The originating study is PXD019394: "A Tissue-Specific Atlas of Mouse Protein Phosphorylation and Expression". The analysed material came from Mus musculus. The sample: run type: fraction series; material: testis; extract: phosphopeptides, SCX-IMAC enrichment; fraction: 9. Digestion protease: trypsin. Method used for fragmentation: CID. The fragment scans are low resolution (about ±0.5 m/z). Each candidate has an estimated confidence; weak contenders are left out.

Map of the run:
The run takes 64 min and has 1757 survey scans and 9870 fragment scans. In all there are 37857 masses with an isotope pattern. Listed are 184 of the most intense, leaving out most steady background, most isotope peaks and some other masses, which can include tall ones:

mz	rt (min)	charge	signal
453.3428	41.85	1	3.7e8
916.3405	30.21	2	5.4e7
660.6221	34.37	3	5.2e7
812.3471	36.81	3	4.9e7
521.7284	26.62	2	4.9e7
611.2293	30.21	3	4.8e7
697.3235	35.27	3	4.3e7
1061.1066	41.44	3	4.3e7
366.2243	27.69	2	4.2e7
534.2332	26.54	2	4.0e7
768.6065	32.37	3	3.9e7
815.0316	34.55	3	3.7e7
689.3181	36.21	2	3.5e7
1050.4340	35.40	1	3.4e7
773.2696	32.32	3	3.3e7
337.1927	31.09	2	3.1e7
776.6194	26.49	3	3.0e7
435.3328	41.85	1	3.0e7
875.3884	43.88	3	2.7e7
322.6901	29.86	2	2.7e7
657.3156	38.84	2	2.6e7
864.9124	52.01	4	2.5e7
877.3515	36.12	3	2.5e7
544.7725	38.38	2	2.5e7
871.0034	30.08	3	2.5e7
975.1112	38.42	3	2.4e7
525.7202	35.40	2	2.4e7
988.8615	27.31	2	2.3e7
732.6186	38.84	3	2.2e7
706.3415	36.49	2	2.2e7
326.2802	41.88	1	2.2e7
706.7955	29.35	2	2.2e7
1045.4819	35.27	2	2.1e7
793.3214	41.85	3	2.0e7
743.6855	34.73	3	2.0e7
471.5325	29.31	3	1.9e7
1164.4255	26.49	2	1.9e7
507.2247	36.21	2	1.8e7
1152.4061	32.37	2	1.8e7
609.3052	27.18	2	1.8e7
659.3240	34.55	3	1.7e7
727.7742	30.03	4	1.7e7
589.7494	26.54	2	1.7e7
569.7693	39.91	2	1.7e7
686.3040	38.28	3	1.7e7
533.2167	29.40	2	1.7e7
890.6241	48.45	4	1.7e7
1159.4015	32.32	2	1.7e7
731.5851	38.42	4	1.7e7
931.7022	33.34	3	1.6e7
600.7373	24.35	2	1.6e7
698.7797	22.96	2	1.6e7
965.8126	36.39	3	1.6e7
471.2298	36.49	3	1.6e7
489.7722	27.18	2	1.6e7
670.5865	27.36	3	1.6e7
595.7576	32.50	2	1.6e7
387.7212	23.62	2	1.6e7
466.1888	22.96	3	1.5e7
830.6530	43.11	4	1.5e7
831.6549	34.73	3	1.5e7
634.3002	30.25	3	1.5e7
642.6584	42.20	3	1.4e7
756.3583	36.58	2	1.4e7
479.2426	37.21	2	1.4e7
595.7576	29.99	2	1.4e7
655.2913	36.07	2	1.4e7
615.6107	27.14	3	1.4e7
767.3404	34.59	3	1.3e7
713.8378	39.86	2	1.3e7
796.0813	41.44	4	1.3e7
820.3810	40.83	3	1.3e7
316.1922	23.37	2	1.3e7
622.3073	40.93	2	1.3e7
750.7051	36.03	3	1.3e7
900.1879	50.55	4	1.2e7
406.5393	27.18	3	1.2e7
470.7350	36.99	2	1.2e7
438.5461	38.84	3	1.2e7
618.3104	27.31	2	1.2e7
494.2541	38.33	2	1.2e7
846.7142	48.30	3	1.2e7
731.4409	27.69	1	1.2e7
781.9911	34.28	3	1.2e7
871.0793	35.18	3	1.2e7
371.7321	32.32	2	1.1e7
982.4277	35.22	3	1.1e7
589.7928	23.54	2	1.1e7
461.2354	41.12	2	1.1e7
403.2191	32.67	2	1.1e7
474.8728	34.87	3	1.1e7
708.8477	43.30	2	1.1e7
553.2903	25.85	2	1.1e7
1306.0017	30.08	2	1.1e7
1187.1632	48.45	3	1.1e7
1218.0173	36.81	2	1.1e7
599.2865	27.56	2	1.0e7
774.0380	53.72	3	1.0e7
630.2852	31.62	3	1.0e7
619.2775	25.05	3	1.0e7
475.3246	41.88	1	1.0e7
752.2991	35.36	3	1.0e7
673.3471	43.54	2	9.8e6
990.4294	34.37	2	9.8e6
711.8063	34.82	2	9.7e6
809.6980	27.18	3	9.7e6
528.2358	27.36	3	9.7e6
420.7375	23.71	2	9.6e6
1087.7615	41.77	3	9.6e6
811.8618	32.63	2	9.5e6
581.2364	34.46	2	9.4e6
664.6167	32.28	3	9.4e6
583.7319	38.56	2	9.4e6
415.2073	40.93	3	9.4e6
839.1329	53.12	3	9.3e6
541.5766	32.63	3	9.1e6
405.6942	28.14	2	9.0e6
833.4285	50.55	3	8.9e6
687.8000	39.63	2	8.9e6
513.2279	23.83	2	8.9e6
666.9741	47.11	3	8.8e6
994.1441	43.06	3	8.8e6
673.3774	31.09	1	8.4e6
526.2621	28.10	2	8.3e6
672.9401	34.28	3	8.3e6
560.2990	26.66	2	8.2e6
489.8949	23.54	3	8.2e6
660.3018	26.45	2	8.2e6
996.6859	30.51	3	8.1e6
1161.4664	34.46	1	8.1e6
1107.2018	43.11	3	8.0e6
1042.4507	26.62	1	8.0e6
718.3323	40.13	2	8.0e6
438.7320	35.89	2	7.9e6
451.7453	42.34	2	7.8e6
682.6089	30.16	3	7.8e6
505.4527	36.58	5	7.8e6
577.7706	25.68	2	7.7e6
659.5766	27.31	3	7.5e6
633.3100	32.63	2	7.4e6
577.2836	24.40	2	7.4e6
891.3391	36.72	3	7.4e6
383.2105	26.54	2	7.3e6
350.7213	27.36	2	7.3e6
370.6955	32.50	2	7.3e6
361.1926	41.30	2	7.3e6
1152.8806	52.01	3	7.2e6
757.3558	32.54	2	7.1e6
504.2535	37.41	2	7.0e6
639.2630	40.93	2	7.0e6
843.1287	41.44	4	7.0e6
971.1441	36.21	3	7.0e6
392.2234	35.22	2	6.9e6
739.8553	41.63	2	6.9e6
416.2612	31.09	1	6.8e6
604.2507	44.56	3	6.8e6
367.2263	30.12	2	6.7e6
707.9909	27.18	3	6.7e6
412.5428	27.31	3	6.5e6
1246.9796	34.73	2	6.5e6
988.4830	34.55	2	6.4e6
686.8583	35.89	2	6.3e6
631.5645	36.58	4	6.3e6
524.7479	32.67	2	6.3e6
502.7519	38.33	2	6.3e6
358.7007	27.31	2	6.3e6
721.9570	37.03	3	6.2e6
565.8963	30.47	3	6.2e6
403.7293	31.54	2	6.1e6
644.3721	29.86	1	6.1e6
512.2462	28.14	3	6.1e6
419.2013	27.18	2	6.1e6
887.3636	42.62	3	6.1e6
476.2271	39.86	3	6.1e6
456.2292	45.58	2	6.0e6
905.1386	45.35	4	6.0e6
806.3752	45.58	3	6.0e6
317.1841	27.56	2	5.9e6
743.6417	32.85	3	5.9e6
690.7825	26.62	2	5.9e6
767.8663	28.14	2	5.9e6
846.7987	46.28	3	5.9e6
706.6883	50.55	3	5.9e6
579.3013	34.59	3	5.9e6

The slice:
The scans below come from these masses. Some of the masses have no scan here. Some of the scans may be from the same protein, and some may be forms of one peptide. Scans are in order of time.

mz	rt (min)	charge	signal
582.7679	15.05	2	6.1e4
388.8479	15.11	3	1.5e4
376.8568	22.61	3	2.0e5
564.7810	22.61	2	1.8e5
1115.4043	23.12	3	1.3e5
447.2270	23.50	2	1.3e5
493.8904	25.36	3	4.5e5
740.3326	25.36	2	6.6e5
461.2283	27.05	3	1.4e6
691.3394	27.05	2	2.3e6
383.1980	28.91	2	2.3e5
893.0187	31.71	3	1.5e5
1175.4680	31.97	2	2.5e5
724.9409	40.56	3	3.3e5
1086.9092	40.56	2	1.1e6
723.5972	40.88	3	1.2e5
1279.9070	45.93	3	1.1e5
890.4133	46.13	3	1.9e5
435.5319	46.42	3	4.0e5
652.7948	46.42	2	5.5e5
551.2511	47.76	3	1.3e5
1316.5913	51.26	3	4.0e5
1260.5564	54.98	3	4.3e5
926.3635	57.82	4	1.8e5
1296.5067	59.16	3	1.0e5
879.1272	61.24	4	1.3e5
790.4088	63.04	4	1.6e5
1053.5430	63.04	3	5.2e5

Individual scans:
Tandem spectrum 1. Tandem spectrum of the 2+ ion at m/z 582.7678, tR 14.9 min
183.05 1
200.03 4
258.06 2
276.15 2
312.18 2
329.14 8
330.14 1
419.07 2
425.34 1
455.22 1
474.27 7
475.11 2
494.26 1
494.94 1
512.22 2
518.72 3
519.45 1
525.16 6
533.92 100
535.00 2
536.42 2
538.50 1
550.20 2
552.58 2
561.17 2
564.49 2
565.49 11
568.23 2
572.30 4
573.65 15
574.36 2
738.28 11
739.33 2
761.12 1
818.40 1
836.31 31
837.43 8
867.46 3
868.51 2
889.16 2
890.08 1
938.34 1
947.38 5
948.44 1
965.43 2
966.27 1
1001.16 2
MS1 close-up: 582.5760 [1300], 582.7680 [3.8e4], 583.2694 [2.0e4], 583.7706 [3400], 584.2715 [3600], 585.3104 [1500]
Best match: AQEPS(ph)PAKEK - 0.99
Fragment assignments: {"b(2)": 200.03, "y(2)": 276.15, "b(3)": 329.14, "y(8)-H2O++": 474.27, "prec-H3PO4++": 533.92, "y(5)": 572.30, "prec-H2O++": 573.65, "y(7)-H3PO4": 738.28, "y(7)": 836.31, "y(7) iso1": 837.43, "y(8)-H3PO4": 867.46, "y(8)-H3PO4 iso1": 868.51, "y(8)-H2O": 947.38, "y(8)": 965.43, "y(8) iso1": 966.27}

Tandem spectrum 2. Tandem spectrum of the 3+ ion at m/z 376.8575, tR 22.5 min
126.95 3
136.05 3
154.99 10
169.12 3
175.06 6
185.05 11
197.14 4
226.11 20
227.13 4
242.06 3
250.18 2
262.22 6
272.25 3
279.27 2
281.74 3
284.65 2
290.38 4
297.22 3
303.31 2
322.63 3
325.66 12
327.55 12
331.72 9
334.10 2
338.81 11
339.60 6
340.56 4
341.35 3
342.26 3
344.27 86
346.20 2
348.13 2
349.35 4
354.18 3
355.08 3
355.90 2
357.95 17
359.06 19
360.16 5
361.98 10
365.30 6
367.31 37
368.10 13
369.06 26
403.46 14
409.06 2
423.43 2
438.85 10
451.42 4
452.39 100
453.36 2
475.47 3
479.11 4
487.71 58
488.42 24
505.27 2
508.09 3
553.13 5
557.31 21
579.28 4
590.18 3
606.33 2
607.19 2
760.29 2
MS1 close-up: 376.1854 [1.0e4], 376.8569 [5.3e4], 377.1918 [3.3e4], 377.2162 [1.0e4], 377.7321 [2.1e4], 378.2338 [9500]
Best match: GPAPQKT(ph)PPR - 0.99
Fragment assignments: {"b(2)": 154.99, "y(1)": 175.06, "y(3)++": 185.05, "b(3) or b(5)++": 226.11, "y(2)": 272.25, "y(8)+++": 325.66, "b(7)-H3PO4++": 331.72, "prec-H3PO4+++": 344.27, "y(9)+++": 357.95, "y(3)": 369.06, "y(7)-H3PO4++ or y(6)++": 403.46, "y(8)-H3PO4++": 438.85, "y(7)++": 452.39, "y(8)++": 487.71, "b(6)": 579.28, "b(7)": 760.29}

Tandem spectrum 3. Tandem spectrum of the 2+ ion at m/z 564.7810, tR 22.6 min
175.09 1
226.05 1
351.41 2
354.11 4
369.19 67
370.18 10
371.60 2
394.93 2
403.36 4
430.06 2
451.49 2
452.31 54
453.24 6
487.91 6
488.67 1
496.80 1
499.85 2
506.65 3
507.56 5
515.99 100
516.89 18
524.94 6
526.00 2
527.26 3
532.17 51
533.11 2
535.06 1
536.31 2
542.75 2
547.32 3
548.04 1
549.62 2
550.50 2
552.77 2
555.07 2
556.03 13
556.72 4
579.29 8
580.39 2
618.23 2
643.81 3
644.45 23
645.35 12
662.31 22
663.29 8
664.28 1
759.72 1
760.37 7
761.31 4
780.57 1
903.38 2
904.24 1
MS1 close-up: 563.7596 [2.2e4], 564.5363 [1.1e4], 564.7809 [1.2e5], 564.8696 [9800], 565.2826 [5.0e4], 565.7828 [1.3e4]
The same neutral mass as scan 2, at another charge and at about the same time. Recurring here: that scan's b(6), b(7) and y(3).
Best match: GPAPQKT(ph)PPR - 0.99
Fragment assignments: {"y(3)": 369.19, "y(3) iso1": 370.18, "y(7)-H3PO4++": 403.36, "y(4)-H3PO4 or y(7)++": 452.31, "prec-H3PO4++": 515.99, "y(4)-H2O": 532.17, "prec-H2O++": 556.03, "b(6)": 579.29, "b(7)-H3PO4": 662.31, "b(7)-H3PO4 iso1": 663.29, "b(7)": 760.37, "b(7) iso1": 761.31, "y(7)": 903.38, "y(7) iso1": 904.24}

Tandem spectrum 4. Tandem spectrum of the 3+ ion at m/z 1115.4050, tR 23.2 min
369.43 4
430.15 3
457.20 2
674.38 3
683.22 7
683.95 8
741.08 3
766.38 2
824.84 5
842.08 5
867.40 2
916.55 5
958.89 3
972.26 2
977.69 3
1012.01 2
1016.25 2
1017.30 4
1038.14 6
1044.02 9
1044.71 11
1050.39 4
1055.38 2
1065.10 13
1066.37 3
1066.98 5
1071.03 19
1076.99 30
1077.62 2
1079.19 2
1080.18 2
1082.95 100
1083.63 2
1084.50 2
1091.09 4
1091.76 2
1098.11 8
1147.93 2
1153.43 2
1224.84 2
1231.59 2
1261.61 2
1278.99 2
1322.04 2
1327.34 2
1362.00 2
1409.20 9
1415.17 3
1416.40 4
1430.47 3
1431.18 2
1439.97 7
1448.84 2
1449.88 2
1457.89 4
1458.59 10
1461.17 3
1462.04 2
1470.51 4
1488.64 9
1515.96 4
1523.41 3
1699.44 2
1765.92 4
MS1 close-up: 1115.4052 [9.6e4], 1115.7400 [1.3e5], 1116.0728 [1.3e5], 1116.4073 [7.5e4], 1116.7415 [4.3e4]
Best match: VTNDSSSSSSSSSSDS(ph)DS(ph)DGEEHDSDRAPPR - 0.30 / VTNDSSSSSSSSSS(ph)DS(ph)DSDGEEHDSDRAPPR - 0.30 / VTNDSSSSSSSSSS(ph)DSDS(ph)DGEEHDSDRAPPR - 0.10 / VTNDSSSSSSSSSSDS(ph)DSDGEEHDS(ph)DRAPPR - 0.05
Fragment assignments for the leading candidate: {"b(4)": 430.15, "y(8)++": 457.20, "y(16)-H3PO4++": 916.55, "y(18)-H3PO4++": 1017.30, "y(9)": 1050.39, "y(18)++": 1066.37, "prec-H3PO4+++": 1082.95, "b(21)++": 1083.63, "b(24)-H3PO4++": 1224.84, "y(25)-H3PO4++": 1322.04, "y(27)-H3PO4++": 1409.20, "b(28)++": 1488.64}

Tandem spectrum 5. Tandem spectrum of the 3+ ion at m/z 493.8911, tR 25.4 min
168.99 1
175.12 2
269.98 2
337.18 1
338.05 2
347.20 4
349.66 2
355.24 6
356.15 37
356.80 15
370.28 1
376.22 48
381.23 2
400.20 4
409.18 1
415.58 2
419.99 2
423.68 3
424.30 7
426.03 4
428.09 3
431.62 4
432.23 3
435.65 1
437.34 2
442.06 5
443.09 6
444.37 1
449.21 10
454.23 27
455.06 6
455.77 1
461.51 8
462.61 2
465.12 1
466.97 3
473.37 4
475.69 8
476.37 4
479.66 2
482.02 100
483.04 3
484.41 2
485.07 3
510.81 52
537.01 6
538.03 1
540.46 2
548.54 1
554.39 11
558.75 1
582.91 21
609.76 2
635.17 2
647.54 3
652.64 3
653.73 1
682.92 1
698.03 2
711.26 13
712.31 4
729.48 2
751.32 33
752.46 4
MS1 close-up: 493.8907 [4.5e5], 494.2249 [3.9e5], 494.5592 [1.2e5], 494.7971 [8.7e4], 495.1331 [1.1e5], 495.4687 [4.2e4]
Best match: EGEGSLRPSS(ph)PQR - 0.85 / EGEGSLRPS(ph)SPQR - 0.10
Fragment assignments for the leading candidate: {"y(6)++": 376.22, "y(3)": 400.20, "y(7)++": 454.23, "y(8)++": 510.81, "y(9)++": 554.39, "y(10)++": 582.91, "y(11)++": 647.54, "b(7)-H2O": 711.26, "b(7)-H2O iso1": 712.31, "y(6)": 751.32, "y(6) iso1": 752.46}

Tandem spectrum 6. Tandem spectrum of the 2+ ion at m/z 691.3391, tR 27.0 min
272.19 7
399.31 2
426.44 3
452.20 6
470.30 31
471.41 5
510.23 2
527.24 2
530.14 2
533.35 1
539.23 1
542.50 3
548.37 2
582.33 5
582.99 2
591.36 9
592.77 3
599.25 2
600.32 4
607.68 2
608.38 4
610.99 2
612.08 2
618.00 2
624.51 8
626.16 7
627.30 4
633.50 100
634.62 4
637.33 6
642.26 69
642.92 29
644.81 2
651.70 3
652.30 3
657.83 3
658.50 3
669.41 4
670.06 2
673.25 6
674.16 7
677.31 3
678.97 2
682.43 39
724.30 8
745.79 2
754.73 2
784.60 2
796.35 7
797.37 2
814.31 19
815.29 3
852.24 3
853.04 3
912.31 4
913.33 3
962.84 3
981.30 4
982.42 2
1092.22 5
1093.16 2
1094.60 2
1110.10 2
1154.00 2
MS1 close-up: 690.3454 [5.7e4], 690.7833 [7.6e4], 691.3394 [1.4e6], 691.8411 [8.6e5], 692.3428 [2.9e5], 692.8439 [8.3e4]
Best match: LSSLEKSS(ph)PTPR - 0.95
Fragment assignments: {"y(2)": 272.19, "y(4)-H2O": 452.20, "y(4)": 470.30, "y(4) iso1": 471.41, "y(5)-H3PO4": 539.23, "y(10)++": 591.36, "y(5)": 637.33, "prec-H3PO4++": 642.26, "b(6)": 658.50, "prec-H2O++": 682.43, "y(6)": 724.30, "b(8)-H3PO4": 814.31, "b(8)-H3PO4 iso1": 815.29, "b(8)": 912.31, "y(9)": 1094.60}

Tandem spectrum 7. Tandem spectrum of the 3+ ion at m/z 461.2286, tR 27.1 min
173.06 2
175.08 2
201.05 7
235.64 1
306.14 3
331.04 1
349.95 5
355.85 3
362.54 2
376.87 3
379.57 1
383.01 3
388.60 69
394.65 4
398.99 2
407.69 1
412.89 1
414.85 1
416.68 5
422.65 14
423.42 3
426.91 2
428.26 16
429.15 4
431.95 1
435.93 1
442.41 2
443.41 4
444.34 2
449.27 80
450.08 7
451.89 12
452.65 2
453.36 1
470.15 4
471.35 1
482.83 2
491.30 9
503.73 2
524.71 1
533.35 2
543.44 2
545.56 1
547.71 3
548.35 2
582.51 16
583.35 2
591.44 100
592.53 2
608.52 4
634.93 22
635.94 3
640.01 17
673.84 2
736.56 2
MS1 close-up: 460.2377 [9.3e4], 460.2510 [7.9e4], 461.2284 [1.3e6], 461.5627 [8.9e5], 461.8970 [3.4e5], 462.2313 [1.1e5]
Best match: LSSLEKSS(ph)PTPR - 0.70 / LSSLEKS(ph)SPTPR - 0.25
Fragment assignments for the leading candidate: {"a(2)": 173.06, "y(1)": 175.08, "b(2)": 201.05, "y(4)": 470.15, "y(8)++": 491.30, "y(10)-H2O++": 582.51, "y(10)++": 591.44, "y(11)++": 634.93}

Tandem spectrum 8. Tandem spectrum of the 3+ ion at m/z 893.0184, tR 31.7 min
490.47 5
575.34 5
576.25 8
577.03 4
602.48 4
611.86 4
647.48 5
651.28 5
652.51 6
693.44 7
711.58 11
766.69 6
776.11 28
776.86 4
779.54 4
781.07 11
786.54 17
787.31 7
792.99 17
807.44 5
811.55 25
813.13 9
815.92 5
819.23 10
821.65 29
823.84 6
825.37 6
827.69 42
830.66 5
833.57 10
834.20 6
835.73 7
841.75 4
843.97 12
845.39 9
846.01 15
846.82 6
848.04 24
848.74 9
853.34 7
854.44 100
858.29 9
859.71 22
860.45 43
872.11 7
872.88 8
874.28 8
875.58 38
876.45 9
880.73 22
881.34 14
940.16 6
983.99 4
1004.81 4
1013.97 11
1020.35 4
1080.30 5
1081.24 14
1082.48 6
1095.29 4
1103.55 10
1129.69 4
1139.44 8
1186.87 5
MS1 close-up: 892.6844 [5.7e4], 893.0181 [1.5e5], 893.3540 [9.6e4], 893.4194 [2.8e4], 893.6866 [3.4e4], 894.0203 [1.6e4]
Best match: TTTS(ph)S(ph)C(cam)EGAAEQAAGDRGDGGHVGPK picked at isotope +1 - 0.30 / T(ph)TTSS(ph)C(cam)EGAAEQAAGDRGDGGHVGPK picked at isotope +1 - 0.20 / TT(ph)TSS(ph)C(cam)EGAAEQAAGDRGDGGHVGPK picked at isotope +1 - 0.10 / T(ph)TTS(ph)SC(cam)EGAAEQAAGDRGDGGHVGPK picked at isotope +1 - 0.10
Fragment assignments for the leading candidate: {"y(6)-H2O or y(12)++": 576.25, "y(13)++": 611.86, "y(14)++": 647.48, "y(7)": 651.28, "y(15)++": 711.58, "y(16)++": 776.11, "b(23)+++ or y(24)-H3PO4+++": 792.99, "y(17)++": 811.55, "prec-H3PO4+++": 860.45, "y(19)++": 875.58, "y(20)++": 940.16, "y(22)++": 1103.55}

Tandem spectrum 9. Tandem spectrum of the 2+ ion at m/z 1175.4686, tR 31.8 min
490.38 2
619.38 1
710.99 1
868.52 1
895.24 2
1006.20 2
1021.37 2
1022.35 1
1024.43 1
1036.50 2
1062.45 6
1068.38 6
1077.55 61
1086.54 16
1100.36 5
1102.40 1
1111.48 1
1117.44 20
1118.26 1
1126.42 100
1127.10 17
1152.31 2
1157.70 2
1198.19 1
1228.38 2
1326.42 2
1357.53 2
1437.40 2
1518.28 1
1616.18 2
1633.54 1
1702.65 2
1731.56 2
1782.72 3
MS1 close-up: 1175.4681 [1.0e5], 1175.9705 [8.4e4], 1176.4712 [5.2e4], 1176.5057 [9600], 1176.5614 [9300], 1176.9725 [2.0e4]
Best match: AGGSKS(ph)PTEEKPAS(ph)EDEWER - 0.55 / AGGS(ph)KSPTEEKPAS(ph)EDEWER - 0.30
Fragment assignments for the leading candidate: {"y(3)": 490.38, "b(9)": 895.24, "y(18)-H3PO4++": 1062.45, "y(9)-H3PO4": 1100.36, "prec-H3PO4++": 1126.42, "b(11)": 1152.31, "y(10)-H3PO4": 1228.38, "y(11)-H3PO4": 1357.53, "b(16)-H3PO4": 1633.54, "b(16)": 1731.56, "y(14)": 1782.72}

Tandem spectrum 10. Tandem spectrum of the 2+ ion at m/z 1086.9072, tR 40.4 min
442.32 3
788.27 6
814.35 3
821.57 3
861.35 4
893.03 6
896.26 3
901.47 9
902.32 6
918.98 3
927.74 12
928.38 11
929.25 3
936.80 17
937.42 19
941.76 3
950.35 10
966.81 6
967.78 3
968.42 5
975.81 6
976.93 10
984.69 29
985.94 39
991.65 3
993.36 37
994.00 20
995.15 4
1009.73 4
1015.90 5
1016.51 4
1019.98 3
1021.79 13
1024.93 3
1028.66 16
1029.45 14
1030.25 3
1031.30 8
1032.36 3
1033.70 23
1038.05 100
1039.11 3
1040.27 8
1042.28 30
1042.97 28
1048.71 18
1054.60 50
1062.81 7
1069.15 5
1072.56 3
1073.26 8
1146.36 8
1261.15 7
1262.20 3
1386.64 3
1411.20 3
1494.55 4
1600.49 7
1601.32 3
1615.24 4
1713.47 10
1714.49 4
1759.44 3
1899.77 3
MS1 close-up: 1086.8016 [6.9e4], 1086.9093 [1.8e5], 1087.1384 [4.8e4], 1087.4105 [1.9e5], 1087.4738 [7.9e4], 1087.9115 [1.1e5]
Best match: REEEEDNEDDGS(ph)DLGEALA - 0.99
Fragment assignments: {"b(6)": 788.27, "y(9)-H3PO4": 814.35, "b(16)-H3PO4++": 901.47, "b(17)-H3PO4++": 936.80, "b(16)++": 950.35, "b(17)-H2O++": 976.93, "b(17)++": 985.94, "b(18)-H3PO4++": 993.36, "b(8)": 1031.30, "b(8) iso1": 1032.36, "prec-H3PO4++": 1038.05, "b(18)++": 1042.28, "b(9)": 1146.36, "b(13)": 1600.49, "b(13) iso1": 1601.32, "b(14)": 1713.47, "b(14) iso1": 1714.49, "b(16)": 1899.77}

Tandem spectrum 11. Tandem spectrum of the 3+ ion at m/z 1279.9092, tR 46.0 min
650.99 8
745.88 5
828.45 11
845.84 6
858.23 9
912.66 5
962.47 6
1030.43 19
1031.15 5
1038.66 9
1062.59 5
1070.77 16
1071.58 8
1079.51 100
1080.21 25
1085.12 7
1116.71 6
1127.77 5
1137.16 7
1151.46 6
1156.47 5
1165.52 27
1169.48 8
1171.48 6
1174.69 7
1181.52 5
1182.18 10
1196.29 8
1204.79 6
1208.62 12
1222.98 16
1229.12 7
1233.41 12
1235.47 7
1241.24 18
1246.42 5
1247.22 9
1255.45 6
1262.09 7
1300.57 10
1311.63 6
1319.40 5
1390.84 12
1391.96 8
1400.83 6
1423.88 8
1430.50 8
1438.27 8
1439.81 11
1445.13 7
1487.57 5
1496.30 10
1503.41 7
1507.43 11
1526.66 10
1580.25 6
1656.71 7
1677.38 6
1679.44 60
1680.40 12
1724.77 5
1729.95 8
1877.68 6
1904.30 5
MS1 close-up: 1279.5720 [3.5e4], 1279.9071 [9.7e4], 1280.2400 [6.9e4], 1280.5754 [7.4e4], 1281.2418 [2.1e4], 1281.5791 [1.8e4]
Best match: TADVSQMLLC(cam)SADDGDPHTS(ph)PEEPATSAGATVVGNKK picked at isotope +1 - 0.70 / TADVSQMLLC(cam)SADDGDPHT(ph)SPEEPATSAGATVVGNKK picked at isotope +1 - 0.10 / TADVSQMLLC(cam)SADDGDPHTSPEEPATS(ph)AGATVVGNKK picked at isotope +1 - 0.05
Fragment assignments for the leading candidate: {"y(14)++": 650.99, "y(17)++": 828.45, "y(19)++": 962.47, "y(21)-H3PO4++": 1030.43, "y(21)-H2O++ or y(21)-NH3++": 1070.77, "y(21)++": 1079.51, "y(22)++": 1137.16, "y(23)-H2O++": 1156.47, "y(23)++": 1165.52, "y(24)++": 1222.98, "prec-H3PO4+++": 1247.22, "y(14)": 1300.57, "y(28)-H3PO4++": 1390.84, "y(28)-H2O++": 1430.50, "y(28)++": 1439.81, "y(29)++": 1496.30, "b(14)": 1507.43, "b(16)": 1679.44, "b(16) iso1": 1680.40}

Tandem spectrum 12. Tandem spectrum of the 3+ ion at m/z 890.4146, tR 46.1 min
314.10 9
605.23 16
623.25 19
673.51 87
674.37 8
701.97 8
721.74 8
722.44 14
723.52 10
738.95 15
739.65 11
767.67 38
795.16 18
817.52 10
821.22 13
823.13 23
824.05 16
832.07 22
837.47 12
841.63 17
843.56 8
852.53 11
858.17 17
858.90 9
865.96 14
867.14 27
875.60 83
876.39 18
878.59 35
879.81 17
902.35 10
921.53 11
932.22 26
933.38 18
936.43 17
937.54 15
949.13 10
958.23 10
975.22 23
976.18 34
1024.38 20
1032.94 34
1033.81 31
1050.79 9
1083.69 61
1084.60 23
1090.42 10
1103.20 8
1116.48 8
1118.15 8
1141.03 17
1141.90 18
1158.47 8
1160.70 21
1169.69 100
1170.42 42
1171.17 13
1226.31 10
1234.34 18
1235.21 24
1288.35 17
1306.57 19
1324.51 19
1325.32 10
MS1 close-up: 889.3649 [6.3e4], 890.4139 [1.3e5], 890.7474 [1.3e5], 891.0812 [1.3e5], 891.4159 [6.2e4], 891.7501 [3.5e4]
Best match: DSEGDTDSISEGMPAKLDVVNAYQK - 0.99
Fragment assignments: {"b(3)-H2O": 314.10, "b(6)": 605.23, "y(5)": 623.25, "y(12)++": 673.51, "y(6)": 722.44, "y(13)++": 738.95, "y(14)++": 767.67, "y(15)-H2O++ or y(23)+++": 823.13, "y(15)++": 832.07, "y(16)++": 875.60, "b(9)-H2O": 902.35, "y(17)++": 932.22, "y(8)": 936.43, "y(19)++": 1032.94, "y(20)++": 1083.69, "b(22)++": 1116.48, "y(21)++": 1141.03, "y(10)-NH3 or y(22)-H2O++": 1160.70, "y(22)++": 1169.69, "y(23)++": 1234.34, "b(13)": 1324.51, "b(13) iso1": 1325.32}

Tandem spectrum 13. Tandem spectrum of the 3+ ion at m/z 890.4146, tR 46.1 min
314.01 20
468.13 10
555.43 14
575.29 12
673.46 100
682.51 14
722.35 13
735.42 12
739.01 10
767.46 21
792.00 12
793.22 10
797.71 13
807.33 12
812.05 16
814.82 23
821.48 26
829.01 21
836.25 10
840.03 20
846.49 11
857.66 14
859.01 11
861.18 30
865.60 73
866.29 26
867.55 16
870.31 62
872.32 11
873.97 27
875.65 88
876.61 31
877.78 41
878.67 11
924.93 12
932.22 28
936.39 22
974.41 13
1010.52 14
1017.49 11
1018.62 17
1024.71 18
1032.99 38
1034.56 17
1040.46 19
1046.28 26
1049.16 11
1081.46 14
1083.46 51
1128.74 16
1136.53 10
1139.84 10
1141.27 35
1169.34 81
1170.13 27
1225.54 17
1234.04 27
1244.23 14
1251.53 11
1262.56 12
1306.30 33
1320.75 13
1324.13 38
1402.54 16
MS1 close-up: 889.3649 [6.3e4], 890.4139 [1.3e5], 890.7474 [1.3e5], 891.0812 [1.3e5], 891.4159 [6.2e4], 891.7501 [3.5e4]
The same precursor as scan 12 and at about the same time. Recurring here: that scan's y(14)++, y(16)++, y(17)++, y(19)++, y(20)++, y(21)++, y(22)++ and y(23)++.
Best match: DSEGDTDSISEGMPAKLDVVNAYQK - 0.99
Fragment assignments: {"b(3)-H2O": 314.01, "y(12)++": 673.46, "y(6)": 722.35, "y(13)++": 739.01, "y(14)++": 767.46, "b(8)": 807.33, "y(7)": 821.48, "b(17)++": 867.55, "y(16)++": 875.65, "b(18)++": 924.93, "y(17)++": 932.22, "y(8)": 936.39, "b(19)++": 974.41, "y(19)++": 1032.99, "b(21)++": 1081.46, "y(20)++": 1083.46, "b(11)": 1136.53, "y(21)++": 1141.27, "y(22)++": 1169.34, "y(23)++": 1234.04}

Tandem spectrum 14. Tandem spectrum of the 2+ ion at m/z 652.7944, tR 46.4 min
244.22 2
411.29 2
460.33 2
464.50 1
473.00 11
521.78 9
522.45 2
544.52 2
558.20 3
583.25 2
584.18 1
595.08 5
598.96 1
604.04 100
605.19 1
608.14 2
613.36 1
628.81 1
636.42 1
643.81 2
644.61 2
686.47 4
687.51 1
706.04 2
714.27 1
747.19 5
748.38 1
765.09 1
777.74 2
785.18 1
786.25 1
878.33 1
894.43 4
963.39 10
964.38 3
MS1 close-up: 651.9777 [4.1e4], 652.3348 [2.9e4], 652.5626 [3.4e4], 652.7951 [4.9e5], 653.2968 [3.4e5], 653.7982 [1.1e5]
Best match: FDWAARFS(ph)PK - 0.99
Fragment assignments: {"y(2)": 244.22, "y(8)-H3PO4++": 473.00, "y(8)++": 521.78, "y(4)": 558.20, "prec-H3PO4++": 604.04, "prec-H2O++": 643.81, "b(6)": 747.19, "b(6) iso1": 748.38, "b(7)": 894.43, "b(8)-H3PO4": 963.39, "b(8)-H3PO4 iso1": 964.38}

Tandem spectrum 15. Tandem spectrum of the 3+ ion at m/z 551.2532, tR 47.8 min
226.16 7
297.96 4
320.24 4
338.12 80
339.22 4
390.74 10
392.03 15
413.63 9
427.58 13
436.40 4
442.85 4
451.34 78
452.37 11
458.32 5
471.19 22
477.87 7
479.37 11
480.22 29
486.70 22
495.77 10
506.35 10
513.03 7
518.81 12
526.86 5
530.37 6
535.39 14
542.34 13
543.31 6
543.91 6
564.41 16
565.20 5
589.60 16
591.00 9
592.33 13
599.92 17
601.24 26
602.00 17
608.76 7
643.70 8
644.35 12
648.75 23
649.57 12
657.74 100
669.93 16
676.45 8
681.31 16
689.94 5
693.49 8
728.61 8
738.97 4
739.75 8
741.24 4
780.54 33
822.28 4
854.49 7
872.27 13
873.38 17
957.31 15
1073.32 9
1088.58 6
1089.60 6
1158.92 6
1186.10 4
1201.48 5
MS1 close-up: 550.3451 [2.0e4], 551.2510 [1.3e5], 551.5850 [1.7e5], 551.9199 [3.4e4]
Best match: KSSC(cam)ES(ph)ISELLYR - 0.50 / KSS(ph)C(cam)ESISELLYR - 0.30 / KS(ph)SC(cam)ESISELLYR - 0.15
Fragment assignments for the leading candidate: {"y(3)++": 226.16, "y(2)-H2O": 320.24, "y(2)": 338.12, "y(6)++": 390.74, "y(3)": 451.34, "y(3) iso1": 452.37, "b(8)-H2O++": 471.19, "b(8)++": 480.22, "b(9)-H3PO4++": 495.77, "prec-H3PO4+++": 518.81, "y(4)": 564.41, "b(5)": 592.33, "b(10)++": 601.24, "b(11)-H3PO4++": 608.76, "b(11)++": 657.74, "y(11)-H3PO4++": 669.93, "y(5)-NH3": 676.45, "y(5)": 693.49, "b(6)-H2O": 741.24, "y(6)": 780.54, "b(7)": 872.27, "b(9)": 1088.58, "b(10)": 1201.48}

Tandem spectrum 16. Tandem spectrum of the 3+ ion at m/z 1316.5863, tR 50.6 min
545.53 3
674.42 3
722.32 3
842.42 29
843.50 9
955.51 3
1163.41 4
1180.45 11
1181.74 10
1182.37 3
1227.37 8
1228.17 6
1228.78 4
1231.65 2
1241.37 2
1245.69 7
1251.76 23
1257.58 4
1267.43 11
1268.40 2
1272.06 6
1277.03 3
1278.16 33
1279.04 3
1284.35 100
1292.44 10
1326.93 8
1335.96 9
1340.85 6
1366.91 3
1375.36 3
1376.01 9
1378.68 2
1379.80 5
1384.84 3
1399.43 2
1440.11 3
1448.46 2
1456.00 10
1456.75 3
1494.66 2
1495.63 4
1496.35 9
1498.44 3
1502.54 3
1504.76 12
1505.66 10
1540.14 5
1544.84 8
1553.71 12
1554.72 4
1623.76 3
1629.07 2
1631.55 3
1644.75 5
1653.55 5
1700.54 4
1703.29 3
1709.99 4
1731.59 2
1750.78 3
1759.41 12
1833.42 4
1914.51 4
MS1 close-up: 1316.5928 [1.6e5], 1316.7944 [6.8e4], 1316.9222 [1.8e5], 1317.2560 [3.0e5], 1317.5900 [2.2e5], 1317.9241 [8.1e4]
Best match: LKEIFQYTHQTLES(ph)DS(ph)EDEVQSPQIPAELPC(cam)R - 0.30 / LKEIFQYT(ph)HQTLESDS(ph)EDEVQSPQIPAELPC(cam)R - 0.10 / LKEIFQYT(ph)HQTLES(ph)DSEDEVQSPQIPAELPC(cam)R - 0.10 / LKEIFQY(ph)THQTLES(ph)DSEDEVQSPQIPAELPC(cam)R - 0.05
Fragment assignments for the leading candidate: {"y(7)": 842.42, "y(7) iso1": 843.50, "y(8)": 955.51, "y(10)": 1180.45, "b(19)++": 1227.37, "y(11)": 1267.43, "y(11) iso1": 1268.40, "b(20)++": 1277.03, "prec-H3PO4+++": 1284.35, "b(21)-H3PO4++": 1292.44, "b(22)-H3PO4++": 1335.96, "b(21)++": 1340.85, "b(22)-NH3++ or b(22)-H2O++": 1376.01, "y(13)": 1494.66, "b(12)": 1502.54, "b(25)-H3PO4++ or y(25)-H2O++": 1504.76, "b(25)++": 1553.71, "y(14)": 1623.76, "b(13)": 1631.55, "b(29)-H3PO4++": 1709.99}

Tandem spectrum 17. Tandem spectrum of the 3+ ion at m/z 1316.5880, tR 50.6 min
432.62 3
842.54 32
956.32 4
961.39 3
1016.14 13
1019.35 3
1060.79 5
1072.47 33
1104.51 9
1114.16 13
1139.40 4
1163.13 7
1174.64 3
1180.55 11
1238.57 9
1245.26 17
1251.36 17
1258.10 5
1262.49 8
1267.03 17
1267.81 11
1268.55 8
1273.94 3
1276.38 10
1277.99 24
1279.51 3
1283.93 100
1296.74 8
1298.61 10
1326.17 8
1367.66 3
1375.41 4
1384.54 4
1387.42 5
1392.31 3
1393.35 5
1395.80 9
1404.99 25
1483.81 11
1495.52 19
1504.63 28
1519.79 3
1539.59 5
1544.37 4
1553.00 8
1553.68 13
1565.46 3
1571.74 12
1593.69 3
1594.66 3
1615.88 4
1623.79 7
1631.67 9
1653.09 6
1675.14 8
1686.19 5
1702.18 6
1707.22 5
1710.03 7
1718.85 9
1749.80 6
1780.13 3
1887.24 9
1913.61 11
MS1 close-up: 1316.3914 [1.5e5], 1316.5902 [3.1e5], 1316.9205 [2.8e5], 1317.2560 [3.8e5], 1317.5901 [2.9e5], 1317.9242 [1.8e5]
Best match: LKEIFQYTHQTLES(ph)DS(ph)EDEVQSPQIPAELPC(cam)R - 0.35 / LKEIFQYT(ph)HQTLESDS(ph)EDEVQSPQIPAELPC(cam)R - 0.05 / LKEIFQYT(ph)HQTLES(ph)DSEDEVQSPQIPAELPC(cam)R - 0.05 / LKEIFQY(ph)THQTLESDS(ph)EDEVQSPQIPAELPC(cam)R - 0.05
Fragment assignments for the leading candidate: {"y(7)": 842.54, "b(18)-H3PO4++": 1114.16, "b(18)++": 1163.13, "y(20)-H3PO4++": 1174.64, "y(10)": 1180.55, "prec-H3PO4+++": 1283.93, "y(12)": 1395.80, "b(25)-H3PO4++ or y(25)-H2O++": 1504.63, "b(25)++ or b(26)-H3PO4++": 1553.68, "y(14)": 1623.79, "b(13)": 1631.67, "b(28)-H3PO4++": 1653.09, "b(28)++": 1702.18, "b(29)-H3PO4++": 1710.03, "b(29)-H2O++": 1749.80, "b(31)++": 1887.24}

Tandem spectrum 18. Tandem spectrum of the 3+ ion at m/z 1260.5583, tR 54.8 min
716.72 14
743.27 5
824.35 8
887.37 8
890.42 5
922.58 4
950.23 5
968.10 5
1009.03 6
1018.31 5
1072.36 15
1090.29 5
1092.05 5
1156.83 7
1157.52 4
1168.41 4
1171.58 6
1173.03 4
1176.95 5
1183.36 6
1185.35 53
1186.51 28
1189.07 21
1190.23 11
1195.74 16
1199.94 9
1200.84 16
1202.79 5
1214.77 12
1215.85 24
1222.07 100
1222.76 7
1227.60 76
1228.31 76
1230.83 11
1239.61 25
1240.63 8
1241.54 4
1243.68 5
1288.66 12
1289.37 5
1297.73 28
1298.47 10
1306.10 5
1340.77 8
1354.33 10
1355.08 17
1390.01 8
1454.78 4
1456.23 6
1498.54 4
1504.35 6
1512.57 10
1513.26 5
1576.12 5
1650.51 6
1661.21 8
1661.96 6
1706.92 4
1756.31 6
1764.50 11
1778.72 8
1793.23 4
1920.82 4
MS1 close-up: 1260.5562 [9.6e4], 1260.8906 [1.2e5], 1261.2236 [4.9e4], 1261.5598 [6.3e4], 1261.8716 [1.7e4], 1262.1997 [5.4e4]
Best match: HNLFEDNMALPSES(ph)VS(ph)SLTDLKTAMGSNQASPAR picked at isotope +1 - 0.25 / HNLFEDNMALPSES(ph)VSS(ph)LTDLKTAMGSNQASPAR picked at isotope +1 - 0.20 / HNLFEDNMALPSESVS(ph)S(ph)LTDLKTAMGSNQASPAR picked at isotope +1 - 0.15 / HNLFEDNMALPS(ph)ES(ph)VSSLTDLKTAMGSNQASPAR picked at isotope +1 - 0.10
Fragment assignments for the leading candidate: {"y(14)++": 716.72, "y(7)": 743.27, "y(9)": 887.37, "y(10)": 1018.31, "b(9) or y(11)-NH3": 1072.36, "y(21)-H3PO4++": 1092.05, "b(10)-NH3": 1168.41, "b(10)": 1185.35, "b(10) iso1": 1186.51, "y(23)-H3PO4++": 1199.94, "y(33)+++": 1214.77, "b(21)-H2O++": 1222.07, "prec-H3PO4+++": 1227.60, "b(21)++": 1230.83, "y(24)-H2O++": 1288.66, "y(24)++": 1297.73, "y(26)-H3PO4++": 1340.77, "y(25)++": 1354.33, "y(26)++": 1390.01, "b(13)": 1498.54, "y(28)++": 1512.57, "b(15) or y(32)++": 1764.50}

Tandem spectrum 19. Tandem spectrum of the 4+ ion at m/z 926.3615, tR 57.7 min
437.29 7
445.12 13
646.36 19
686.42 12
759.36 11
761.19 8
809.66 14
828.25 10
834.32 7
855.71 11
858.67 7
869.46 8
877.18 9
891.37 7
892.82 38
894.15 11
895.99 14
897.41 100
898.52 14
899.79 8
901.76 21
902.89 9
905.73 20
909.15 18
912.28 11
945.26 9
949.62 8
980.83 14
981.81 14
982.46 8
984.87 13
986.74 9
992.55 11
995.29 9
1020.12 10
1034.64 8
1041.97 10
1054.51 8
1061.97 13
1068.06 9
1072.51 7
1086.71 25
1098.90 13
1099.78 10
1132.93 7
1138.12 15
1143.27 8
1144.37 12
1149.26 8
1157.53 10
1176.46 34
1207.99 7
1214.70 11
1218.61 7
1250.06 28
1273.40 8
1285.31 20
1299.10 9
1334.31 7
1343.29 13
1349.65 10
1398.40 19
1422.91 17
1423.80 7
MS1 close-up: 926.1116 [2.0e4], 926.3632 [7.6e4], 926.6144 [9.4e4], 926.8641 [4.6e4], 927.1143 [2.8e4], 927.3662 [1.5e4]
Best match: VREDDEDS(ph)DDDGS(ph)DEEIDESLAAQFLNSGNVR picked at isotope +1 - 0.80
Fragment assignments: {"y(4)": 445.12, "y(6)": 646.36, "b(11)++": 686.42, "y(7)": 759.36, "b(14)++": 855.71, "prec-H3PO4++++": 901.76, "b(16)++": 984.87, "b(17)-H3PO4++": 992.55, "y(9)": 1034.64, "b(18)++": 1098.90, "y(11)": 1176.46, "b(22)-H3PO4++": 1250.06, "b(11)-H3PO4": 1273.40, "b(23)-H3PO4++": 1285.31, "b(22)++": 1299.10, "b(23)++": 1334.31, "a(11)": 1343.29, "b(24)-H3PO4++": 1349.65, "b(24)++": 1398.40, "b(25)-H3PO4++": 1422.91}

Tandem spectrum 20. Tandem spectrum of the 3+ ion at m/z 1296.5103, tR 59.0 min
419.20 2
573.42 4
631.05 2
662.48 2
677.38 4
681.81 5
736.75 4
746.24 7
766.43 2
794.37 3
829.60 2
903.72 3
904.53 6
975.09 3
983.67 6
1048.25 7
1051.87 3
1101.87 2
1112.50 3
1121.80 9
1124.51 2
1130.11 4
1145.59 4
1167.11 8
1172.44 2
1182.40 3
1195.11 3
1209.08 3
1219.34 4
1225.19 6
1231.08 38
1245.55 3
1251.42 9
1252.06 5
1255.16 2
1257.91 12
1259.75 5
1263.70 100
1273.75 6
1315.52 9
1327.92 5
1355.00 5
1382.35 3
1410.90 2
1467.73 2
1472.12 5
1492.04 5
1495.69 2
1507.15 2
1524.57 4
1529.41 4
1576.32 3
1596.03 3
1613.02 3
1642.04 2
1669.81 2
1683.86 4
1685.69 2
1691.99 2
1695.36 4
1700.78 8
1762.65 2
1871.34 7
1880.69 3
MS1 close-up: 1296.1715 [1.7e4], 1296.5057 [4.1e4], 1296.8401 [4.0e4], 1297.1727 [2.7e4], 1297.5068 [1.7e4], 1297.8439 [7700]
Best match: SWDSWS(ph)DS(ph)EEEFFEC(cam)LSDTEDLKGNGQESGKK picked at isotope +1 - 0.50 / SWDS(ph)WSDS(ph)EEEFFEC(cam)LSDTEDLKGNGQESGKK picked at isotope +1 - 0.20 / S(ph)WDSWSDS(ph)EEEFFEC(cam)LSDTEDLKGNGQESGKK picked at isotope +1 - 0.10
Fragment assignments for the leading candidate: {"y(4)": 419.20, "y(11)++": 573.42, "y(12)++": 631.05, "y(17)++": 903.72, "y(9)": 904.53, "y(18)++": 983.67, "y(19)++": 1048.25, "y(20)++": 1121.80, "y(11)": 1145.59, "y(21)++": 1195.11, "y(22)-NH3++": 1251.42, "y(22)++": 1259.75, "prec-H3PO4+++": 1263.70, "y(23)-H2O++ or y(23)-NH3++": 1315.52, "b(23)++": 1492.04, "b(28)-H3PO4++": 1685.69, "y(29)-H3PO4++": 1700.78}

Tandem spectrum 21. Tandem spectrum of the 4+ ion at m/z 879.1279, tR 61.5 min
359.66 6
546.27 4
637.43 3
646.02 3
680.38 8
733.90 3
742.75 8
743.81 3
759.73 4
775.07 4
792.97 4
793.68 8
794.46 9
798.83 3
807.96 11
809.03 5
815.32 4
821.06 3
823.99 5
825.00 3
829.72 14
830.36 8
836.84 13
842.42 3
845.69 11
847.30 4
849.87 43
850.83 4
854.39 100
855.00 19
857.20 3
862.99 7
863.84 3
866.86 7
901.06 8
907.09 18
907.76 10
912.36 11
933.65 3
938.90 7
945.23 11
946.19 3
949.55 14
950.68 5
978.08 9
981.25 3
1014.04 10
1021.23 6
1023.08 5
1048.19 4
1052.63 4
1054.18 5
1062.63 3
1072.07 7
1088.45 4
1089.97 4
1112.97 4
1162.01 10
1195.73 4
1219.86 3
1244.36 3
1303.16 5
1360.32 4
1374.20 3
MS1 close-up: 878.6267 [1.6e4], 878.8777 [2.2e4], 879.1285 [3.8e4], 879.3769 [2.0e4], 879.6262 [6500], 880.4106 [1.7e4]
Best match: no confident match

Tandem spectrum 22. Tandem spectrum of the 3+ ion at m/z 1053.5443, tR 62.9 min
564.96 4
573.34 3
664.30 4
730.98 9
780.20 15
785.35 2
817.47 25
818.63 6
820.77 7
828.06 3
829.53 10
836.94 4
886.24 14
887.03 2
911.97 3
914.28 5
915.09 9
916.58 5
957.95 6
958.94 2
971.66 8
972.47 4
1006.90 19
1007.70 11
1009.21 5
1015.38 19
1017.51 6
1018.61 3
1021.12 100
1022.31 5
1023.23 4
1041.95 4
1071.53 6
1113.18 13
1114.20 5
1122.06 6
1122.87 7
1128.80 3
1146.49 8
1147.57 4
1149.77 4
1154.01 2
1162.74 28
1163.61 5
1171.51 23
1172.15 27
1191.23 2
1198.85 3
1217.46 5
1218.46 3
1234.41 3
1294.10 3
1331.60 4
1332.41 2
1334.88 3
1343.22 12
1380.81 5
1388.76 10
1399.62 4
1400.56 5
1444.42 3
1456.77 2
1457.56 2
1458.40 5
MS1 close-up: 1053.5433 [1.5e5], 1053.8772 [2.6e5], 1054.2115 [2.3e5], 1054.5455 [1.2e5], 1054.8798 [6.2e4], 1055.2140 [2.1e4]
Best match: IERPVS(ph)PLRDAEDVLGNAETVPFVLDVK - 0.99
Fragment assignments: {"b(6)-H3PO4": 664.30, "b(13)-H3PO4++": 730.98, "b(13)++ or b(14)-H3PO4++": 780.20, "y(7)": 817.47, "y(7) iso1": 818.63, "b(14)++": 829.53, "b(15)-H3PO4++": 836.94, "b(15)++": 886.24, "y(8)": 916.58, "b(18)-H3PO4++": 957.95, "b(18)++ or y(19)-H2O++": 1006.90, "y(9)": 1017.51, "y(9) iso1": 1018.61, "prec-H3PO4+++": 1021.12, "b(19)++": 1071.53, "b(20)-H2O++": 1113.18, "b(20)++": 1122.06, "b(21)-H3PO4++": 1122.87, "y(10)": 1146.49, "y(10) iso1": 1147.57, "b(21)-H2O++": 1162.74, "b(21)++ or b(22)-H3PO4++": 1171.51, "b(24)++": 1343.22, "y(25)++": 1380.81, "y(13)": 1388.76, "b(25)++": 1399.62}

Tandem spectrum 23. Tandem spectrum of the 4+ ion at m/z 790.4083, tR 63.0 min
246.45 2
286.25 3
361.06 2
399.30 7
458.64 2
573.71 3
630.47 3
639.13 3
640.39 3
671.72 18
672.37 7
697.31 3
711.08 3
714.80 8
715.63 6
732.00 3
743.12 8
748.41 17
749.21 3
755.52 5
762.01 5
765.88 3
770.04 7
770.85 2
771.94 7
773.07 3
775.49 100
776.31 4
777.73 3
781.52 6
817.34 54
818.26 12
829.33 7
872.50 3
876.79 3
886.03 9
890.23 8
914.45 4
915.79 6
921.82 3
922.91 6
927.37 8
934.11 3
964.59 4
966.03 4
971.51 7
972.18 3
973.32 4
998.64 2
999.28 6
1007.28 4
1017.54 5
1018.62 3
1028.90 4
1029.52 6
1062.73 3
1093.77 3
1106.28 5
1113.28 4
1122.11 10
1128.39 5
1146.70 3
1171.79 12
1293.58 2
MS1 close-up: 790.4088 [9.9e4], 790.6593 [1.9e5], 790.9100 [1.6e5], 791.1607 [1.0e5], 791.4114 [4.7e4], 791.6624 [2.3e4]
The same neutral mass as scan 22, in a different charge state and at about the same time. The peaks in common include that scan's b(15)++, b(20)++, y(7), y(9) and y(10).
Best match: IERPVS(ph)PLRDAEDVLGNAETVPFVLDVK - 0.99
Fragment assignments: {"b(3)": 399.30, "b(18)+++": 671.72, "b(19)+++": 714.80, "b(20)+++": 748.41, "b(21)-H2O+++": 775.49, "y(7)": 817.34, "y(7) iso1": 818.26, "b(15)++": 886.03, "b(17)++": 971.51, "y(9)": 1017.54, "y(9) iso1": 1018.62, "b(20)++": 1122.11, "y(10)": 1146.70, "b(21)++": 1171.79}

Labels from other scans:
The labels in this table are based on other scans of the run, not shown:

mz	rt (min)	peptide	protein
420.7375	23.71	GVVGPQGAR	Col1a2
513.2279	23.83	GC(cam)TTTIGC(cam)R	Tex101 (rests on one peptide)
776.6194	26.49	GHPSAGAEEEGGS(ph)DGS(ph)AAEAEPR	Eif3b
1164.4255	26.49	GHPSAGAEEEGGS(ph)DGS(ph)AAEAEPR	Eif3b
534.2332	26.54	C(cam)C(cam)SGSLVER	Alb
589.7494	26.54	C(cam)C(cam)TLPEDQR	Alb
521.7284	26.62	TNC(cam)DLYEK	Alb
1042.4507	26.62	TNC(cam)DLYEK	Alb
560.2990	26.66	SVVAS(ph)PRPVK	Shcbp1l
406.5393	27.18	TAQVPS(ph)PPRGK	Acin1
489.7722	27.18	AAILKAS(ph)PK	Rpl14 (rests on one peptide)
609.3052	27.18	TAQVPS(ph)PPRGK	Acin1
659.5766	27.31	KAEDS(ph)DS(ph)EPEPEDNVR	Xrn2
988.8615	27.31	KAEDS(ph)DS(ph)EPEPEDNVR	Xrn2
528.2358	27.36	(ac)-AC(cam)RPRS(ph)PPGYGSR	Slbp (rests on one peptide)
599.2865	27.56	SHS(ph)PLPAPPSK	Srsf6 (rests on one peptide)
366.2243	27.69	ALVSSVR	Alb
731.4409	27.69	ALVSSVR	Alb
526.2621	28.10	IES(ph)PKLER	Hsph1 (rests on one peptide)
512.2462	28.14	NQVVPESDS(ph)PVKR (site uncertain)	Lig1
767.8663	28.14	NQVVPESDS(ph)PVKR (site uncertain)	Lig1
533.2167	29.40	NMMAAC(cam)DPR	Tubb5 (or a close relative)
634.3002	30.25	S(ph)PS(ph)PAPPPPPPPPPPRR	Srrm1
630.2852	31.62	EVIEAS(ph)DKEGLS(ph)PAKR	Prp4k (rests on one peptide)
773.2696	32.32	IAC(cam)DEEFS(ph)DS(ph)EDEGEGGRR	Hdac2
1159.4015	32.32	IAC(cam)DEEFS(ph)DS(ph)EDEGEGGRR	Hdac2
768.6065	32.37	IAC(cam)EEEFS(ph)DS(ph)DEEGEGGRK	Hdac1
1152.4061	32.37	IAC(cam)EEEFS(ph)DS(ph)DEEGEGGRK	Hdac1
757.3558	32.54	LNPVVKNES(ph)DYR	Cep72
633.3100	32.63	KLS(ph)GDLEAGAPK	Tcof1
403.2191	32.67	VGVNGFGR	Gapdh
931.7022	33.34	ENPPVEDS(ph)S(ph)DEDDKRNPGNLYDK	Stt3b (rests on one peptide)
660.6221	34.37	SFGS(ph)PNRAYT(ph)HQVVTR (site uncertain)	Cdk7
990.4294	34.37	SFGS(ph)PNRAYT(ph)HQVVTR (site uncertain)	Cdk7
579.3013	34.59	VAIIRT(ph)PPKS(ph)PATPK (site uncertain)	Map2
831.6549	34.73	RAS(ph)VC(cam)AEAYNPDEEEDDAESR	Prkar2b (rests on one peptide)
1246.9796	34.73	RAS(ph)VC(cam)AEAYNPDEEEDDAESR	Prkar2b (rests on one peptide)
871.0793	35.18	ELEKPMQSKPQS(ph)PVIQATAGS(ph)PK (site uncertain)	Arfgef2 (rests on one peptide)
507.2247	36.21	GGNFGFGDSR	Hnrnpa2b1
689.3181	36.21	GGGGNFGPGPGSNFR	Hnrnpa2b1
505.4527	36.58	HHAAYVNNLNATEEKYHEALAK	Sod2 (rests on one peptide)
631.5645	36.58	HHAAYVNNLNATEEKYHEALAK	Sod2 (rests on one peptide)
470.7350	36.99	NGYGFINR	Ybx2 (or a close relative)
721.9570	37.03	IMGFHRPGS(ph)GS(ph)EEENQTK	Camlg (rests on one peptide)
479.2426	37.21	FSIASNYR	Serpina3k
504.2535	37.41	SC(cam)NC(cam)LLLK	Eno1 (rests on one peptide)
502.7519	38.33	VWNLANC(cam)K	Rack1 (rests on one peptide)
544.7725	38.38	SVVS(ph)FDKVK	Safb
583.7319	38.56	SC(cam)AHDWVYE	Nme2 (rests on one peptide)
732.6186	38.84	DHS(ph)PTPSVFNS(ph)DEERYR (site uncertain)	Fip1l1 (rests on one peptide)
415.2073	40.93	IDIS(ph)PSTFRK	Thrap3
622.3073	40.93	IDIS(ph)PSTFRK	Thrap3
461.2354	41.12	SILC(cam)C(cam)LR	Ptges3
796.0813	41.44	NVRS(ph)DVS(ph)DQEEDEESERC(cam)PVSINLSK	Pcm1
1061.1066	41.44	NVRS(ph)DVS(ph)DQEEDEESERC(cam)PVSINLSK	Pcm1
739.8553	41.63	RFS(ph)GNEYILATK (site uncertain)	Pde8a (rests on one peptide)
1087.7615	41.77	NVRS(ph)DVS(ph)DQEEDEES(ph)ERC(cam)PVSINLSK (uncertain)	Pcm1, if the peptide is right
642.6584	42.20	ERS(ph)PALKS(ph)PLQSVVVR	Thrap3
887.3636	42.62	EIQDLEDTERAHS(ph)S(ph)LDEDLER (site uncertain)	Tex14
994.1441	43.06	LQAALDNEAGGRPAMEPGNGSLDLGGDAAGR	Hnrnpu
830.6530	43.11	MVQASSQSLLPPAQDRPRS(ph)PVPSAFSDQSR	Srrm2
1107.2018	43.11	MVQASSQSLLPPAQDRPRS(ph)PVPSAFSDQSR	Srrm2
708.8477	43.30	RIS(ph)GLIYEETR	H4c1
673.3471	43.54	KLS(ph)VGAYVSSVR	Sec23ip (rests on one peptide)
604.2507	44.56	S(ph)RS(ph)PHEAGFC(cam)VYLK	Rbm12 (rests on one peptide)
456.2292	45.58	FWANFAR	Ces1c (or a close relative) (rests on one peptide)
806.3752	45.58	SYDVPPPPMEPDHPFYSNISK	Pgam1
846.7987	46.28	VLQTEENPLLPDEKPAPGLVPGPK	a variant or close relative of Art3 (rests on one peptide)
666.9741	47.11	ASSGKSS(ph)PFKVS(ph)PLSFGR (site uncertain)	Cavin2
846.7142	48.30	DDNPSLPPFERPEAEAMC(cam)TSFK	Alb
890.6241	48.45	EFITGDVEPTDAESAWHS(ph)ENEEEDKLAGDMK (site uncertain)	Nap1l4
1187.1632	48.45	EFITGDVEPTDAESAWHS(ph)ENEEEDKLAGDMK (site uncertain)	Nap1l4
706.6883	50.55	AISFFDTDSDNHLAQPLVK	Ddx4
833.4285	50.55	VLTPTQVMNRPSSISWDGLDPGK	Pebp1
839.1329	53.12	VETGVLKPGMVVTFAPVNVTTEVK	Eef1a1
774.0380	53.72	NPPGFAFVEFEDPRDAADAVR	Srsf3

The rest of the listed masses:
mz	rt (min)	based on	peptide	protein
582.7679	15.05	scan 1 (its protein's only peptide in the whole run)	AQEPS(ph)PAKEK	Usp42 (rests on one peptide)
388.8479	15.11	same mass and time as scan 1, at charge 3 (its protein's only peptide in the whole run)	AQEPS(ph)PAKEK	Usp42 (rests on one peptide)
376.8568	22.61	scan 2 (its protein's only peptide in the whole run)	GPAPQKT(ph)PPR	Sec24a (rests on one peptide)
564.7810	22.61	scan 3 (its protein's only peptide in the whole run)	GPAPQKT(ph)PPR	Sec24a (rests on one peptide)
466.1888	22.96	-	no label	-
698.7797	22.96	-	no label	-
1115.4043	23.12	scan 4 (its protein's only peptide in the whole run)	VTNDSSSSSSSSSSDS(ph)DS(ph)DGEEHDSDRAPPR (only a guess)	Ndufv3, if the peptide is right (rests on one peptide)
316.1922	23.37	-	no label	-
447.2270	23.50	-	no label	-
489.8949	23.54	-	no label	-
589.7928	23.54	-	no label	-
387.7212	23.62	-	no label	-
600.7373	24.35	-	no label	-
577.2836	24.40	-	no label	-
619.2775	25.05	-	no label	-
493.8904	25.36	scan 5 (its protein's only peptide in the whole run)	EGEGSLRPSS(ph)PQR (site uncertain)	Ddx59 (rests on one peptide)
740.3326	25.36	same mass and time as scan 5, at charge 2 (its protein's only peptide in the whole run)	EGEGSLRPSS(ph)PQR (site uncertain)	Ddx59 (rests on one peptide)
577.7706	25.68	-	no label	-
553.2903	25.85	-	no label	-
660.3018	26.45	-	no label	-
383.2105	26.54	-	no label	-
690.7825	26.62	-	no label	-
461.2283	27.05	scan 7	LSSLEKSS(ph)PTPR (site uncertain)	Eef1d
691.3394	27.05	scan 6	LSSLEKSS(ph)PTPR	Eef1d
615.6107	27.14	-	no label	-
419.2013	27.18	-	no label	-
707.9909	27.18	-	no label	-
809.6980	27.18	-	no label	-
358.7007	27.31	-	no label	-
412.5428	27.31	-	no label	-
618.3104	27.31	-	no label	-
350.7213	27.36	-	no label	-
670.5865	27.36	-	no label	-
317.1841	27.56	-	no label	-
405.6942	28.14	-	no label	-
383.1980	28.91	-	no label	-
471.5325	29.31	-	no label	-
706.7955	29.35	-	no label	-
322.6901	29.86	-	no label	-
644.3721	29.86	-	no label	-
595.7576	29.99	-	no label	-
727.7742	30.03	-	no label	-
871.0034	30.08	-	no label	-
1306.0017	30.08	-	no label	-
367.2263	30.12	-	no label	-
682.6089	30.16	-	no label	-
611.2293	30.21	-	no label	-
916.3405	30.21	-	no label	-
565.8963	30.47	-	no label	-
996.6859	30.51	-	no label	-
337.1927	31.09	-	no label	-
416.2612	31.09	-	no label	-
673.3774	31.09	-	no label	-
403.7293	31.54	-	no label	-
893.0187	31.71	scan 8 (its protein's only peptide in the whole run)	TTTS(ph)S(ph)C(cam)EGAAEQAAGDRGDGGHVGPK picked at isotope +1 (only a guess)	Usp42, if the peptide is right (rests on one peptide)
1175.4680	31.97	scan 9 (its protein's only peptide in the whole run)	AGGSKS(ph)PTEEKPAS(ph)EDEWER (site uncertain)	Pre-mRNA-splicing factor ATP-dependent RNA helicase DHX16 (Q80TX4) (rests on one peptide)
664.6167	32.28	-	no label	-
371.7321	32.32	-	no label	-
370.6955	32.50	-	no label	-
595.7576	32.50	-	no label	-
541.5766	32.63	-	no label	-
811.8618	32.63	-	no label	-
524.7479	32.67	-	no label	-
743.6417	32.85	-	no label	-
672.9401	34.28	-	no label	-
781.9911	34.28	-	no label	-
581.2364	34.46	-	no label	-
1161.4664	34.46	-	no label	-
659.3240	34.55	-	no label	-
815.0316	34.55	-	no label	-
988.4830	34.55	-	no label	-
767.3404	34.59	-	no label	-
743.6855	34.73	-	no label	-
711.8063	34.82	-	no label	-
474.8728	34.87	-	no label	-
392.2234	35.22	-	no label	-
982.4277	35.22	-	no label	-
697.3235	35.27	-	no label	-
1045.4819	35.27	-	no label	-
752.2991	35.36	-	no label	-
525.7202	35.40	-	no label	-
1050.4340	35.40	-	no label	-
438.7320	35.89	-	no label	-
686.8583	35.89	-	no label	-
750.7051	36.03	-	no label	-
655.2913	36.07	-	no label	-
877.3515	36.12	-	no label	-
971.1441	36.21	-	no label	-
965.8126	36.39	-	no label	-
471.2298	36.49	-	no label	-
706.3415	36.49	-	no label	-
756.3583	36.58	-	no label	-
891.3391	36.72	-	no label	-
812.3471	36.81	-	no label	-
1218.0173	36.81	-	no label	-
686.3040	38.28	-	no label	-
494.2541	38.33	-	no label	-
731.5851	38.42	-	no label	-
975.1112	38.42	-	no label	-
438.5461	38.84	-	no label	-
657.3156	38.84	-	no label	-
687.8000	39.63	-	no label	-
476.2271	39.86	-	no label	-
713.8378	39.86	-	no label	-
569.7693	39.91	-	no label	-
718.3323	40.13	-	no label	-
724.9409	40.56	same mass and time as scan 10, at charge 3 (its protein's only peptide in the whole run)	REEEEDNEDDGS(ph)DLGEALA	Chrac1 (rests on one peptide)
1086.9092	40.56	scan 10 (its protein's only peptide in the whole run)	REEEEDNEDDGS(ph)DLGEALA	Chrac1 (rests on one peptide)
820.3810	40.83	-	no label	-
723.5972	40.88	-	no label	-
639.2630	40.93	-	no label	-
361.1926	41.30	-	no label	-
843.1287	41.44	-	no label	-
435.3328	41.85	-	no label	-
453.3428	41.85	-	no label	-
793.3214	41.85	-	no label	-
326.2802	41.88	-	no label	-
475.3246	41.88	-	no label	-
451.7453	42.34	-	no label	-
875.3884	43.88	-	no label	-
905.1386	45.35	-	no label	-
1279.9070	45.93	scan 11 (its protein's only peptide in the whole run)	TADVSQMLLC(cam)SADDGDPHTS(ph)PEEPATSAGATVVGNKK picked at isotope +1 (site uncertain)	Taf7l2 (rests on one peptide)
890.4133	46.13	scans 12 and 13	DSEGDTDSISEGMPAKLDVVNAYQK	Crybg3
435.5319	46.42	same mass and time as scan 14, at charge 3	FDWAARFS(ph)PK	Trip12
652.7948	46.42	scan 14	FDWAARFS(ph)PK	Trip12
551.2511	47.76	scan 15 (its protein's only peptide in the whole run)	KSSC(cam)ES(ph)ISELLYR (site uncertain)	Map10 (rests on one peptide)
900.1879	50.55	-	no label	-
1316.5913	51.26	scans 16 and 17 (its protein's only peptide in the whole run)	LKEIFQYTHQTLES(ph)DS(ph)EDEVQSPQIPAELPC(cam)R (only a guess)	Slx4, if the peptide is right (rests on one peptide)
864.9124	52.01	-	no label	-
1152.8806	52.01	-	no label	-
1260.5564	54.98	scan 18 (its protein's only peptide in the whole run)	HNLFEDNMALPSES(ph)VS(ph)SLTDLKTAMGSNQASPAR picked at isotope +1 (only a guess)	Niban1, if the peptide is right (rests on one peptide)
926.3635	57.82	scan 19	VREDDEDS(ph)DDDGS(ph)DEEIDESLAAQFLNSGNVR picked at isotope +1 (uncertain)	Trip12, if the peptide is right
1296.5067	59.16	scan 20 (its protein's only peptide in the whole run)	SWDSWS(ph)DS(ph)EEEFFEC(cam)LSDTEDLKGNGQESGKK picked at isotope +1 (uncertain)	Rab3gap1, if the peptide is right (rests on one peptide)
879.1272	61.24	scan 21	no label	-
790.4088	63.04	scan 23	IERPVS(ph)PLRDAEDVLGNAETVPFVLDVK	Crybg3
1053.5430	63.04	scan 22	IERPVS(ph)PLRDAEDVLGNAETVPFVLDVK	Crybg3

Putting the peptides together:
- Scans 12, 13, 22 and 23: 2 peptides of Beta-gamma crystallin domain containing 3 (Crybg3, A0A338P6N4). These scans cover residues 1729-1753 and 1762-1789 of its 2952 residues.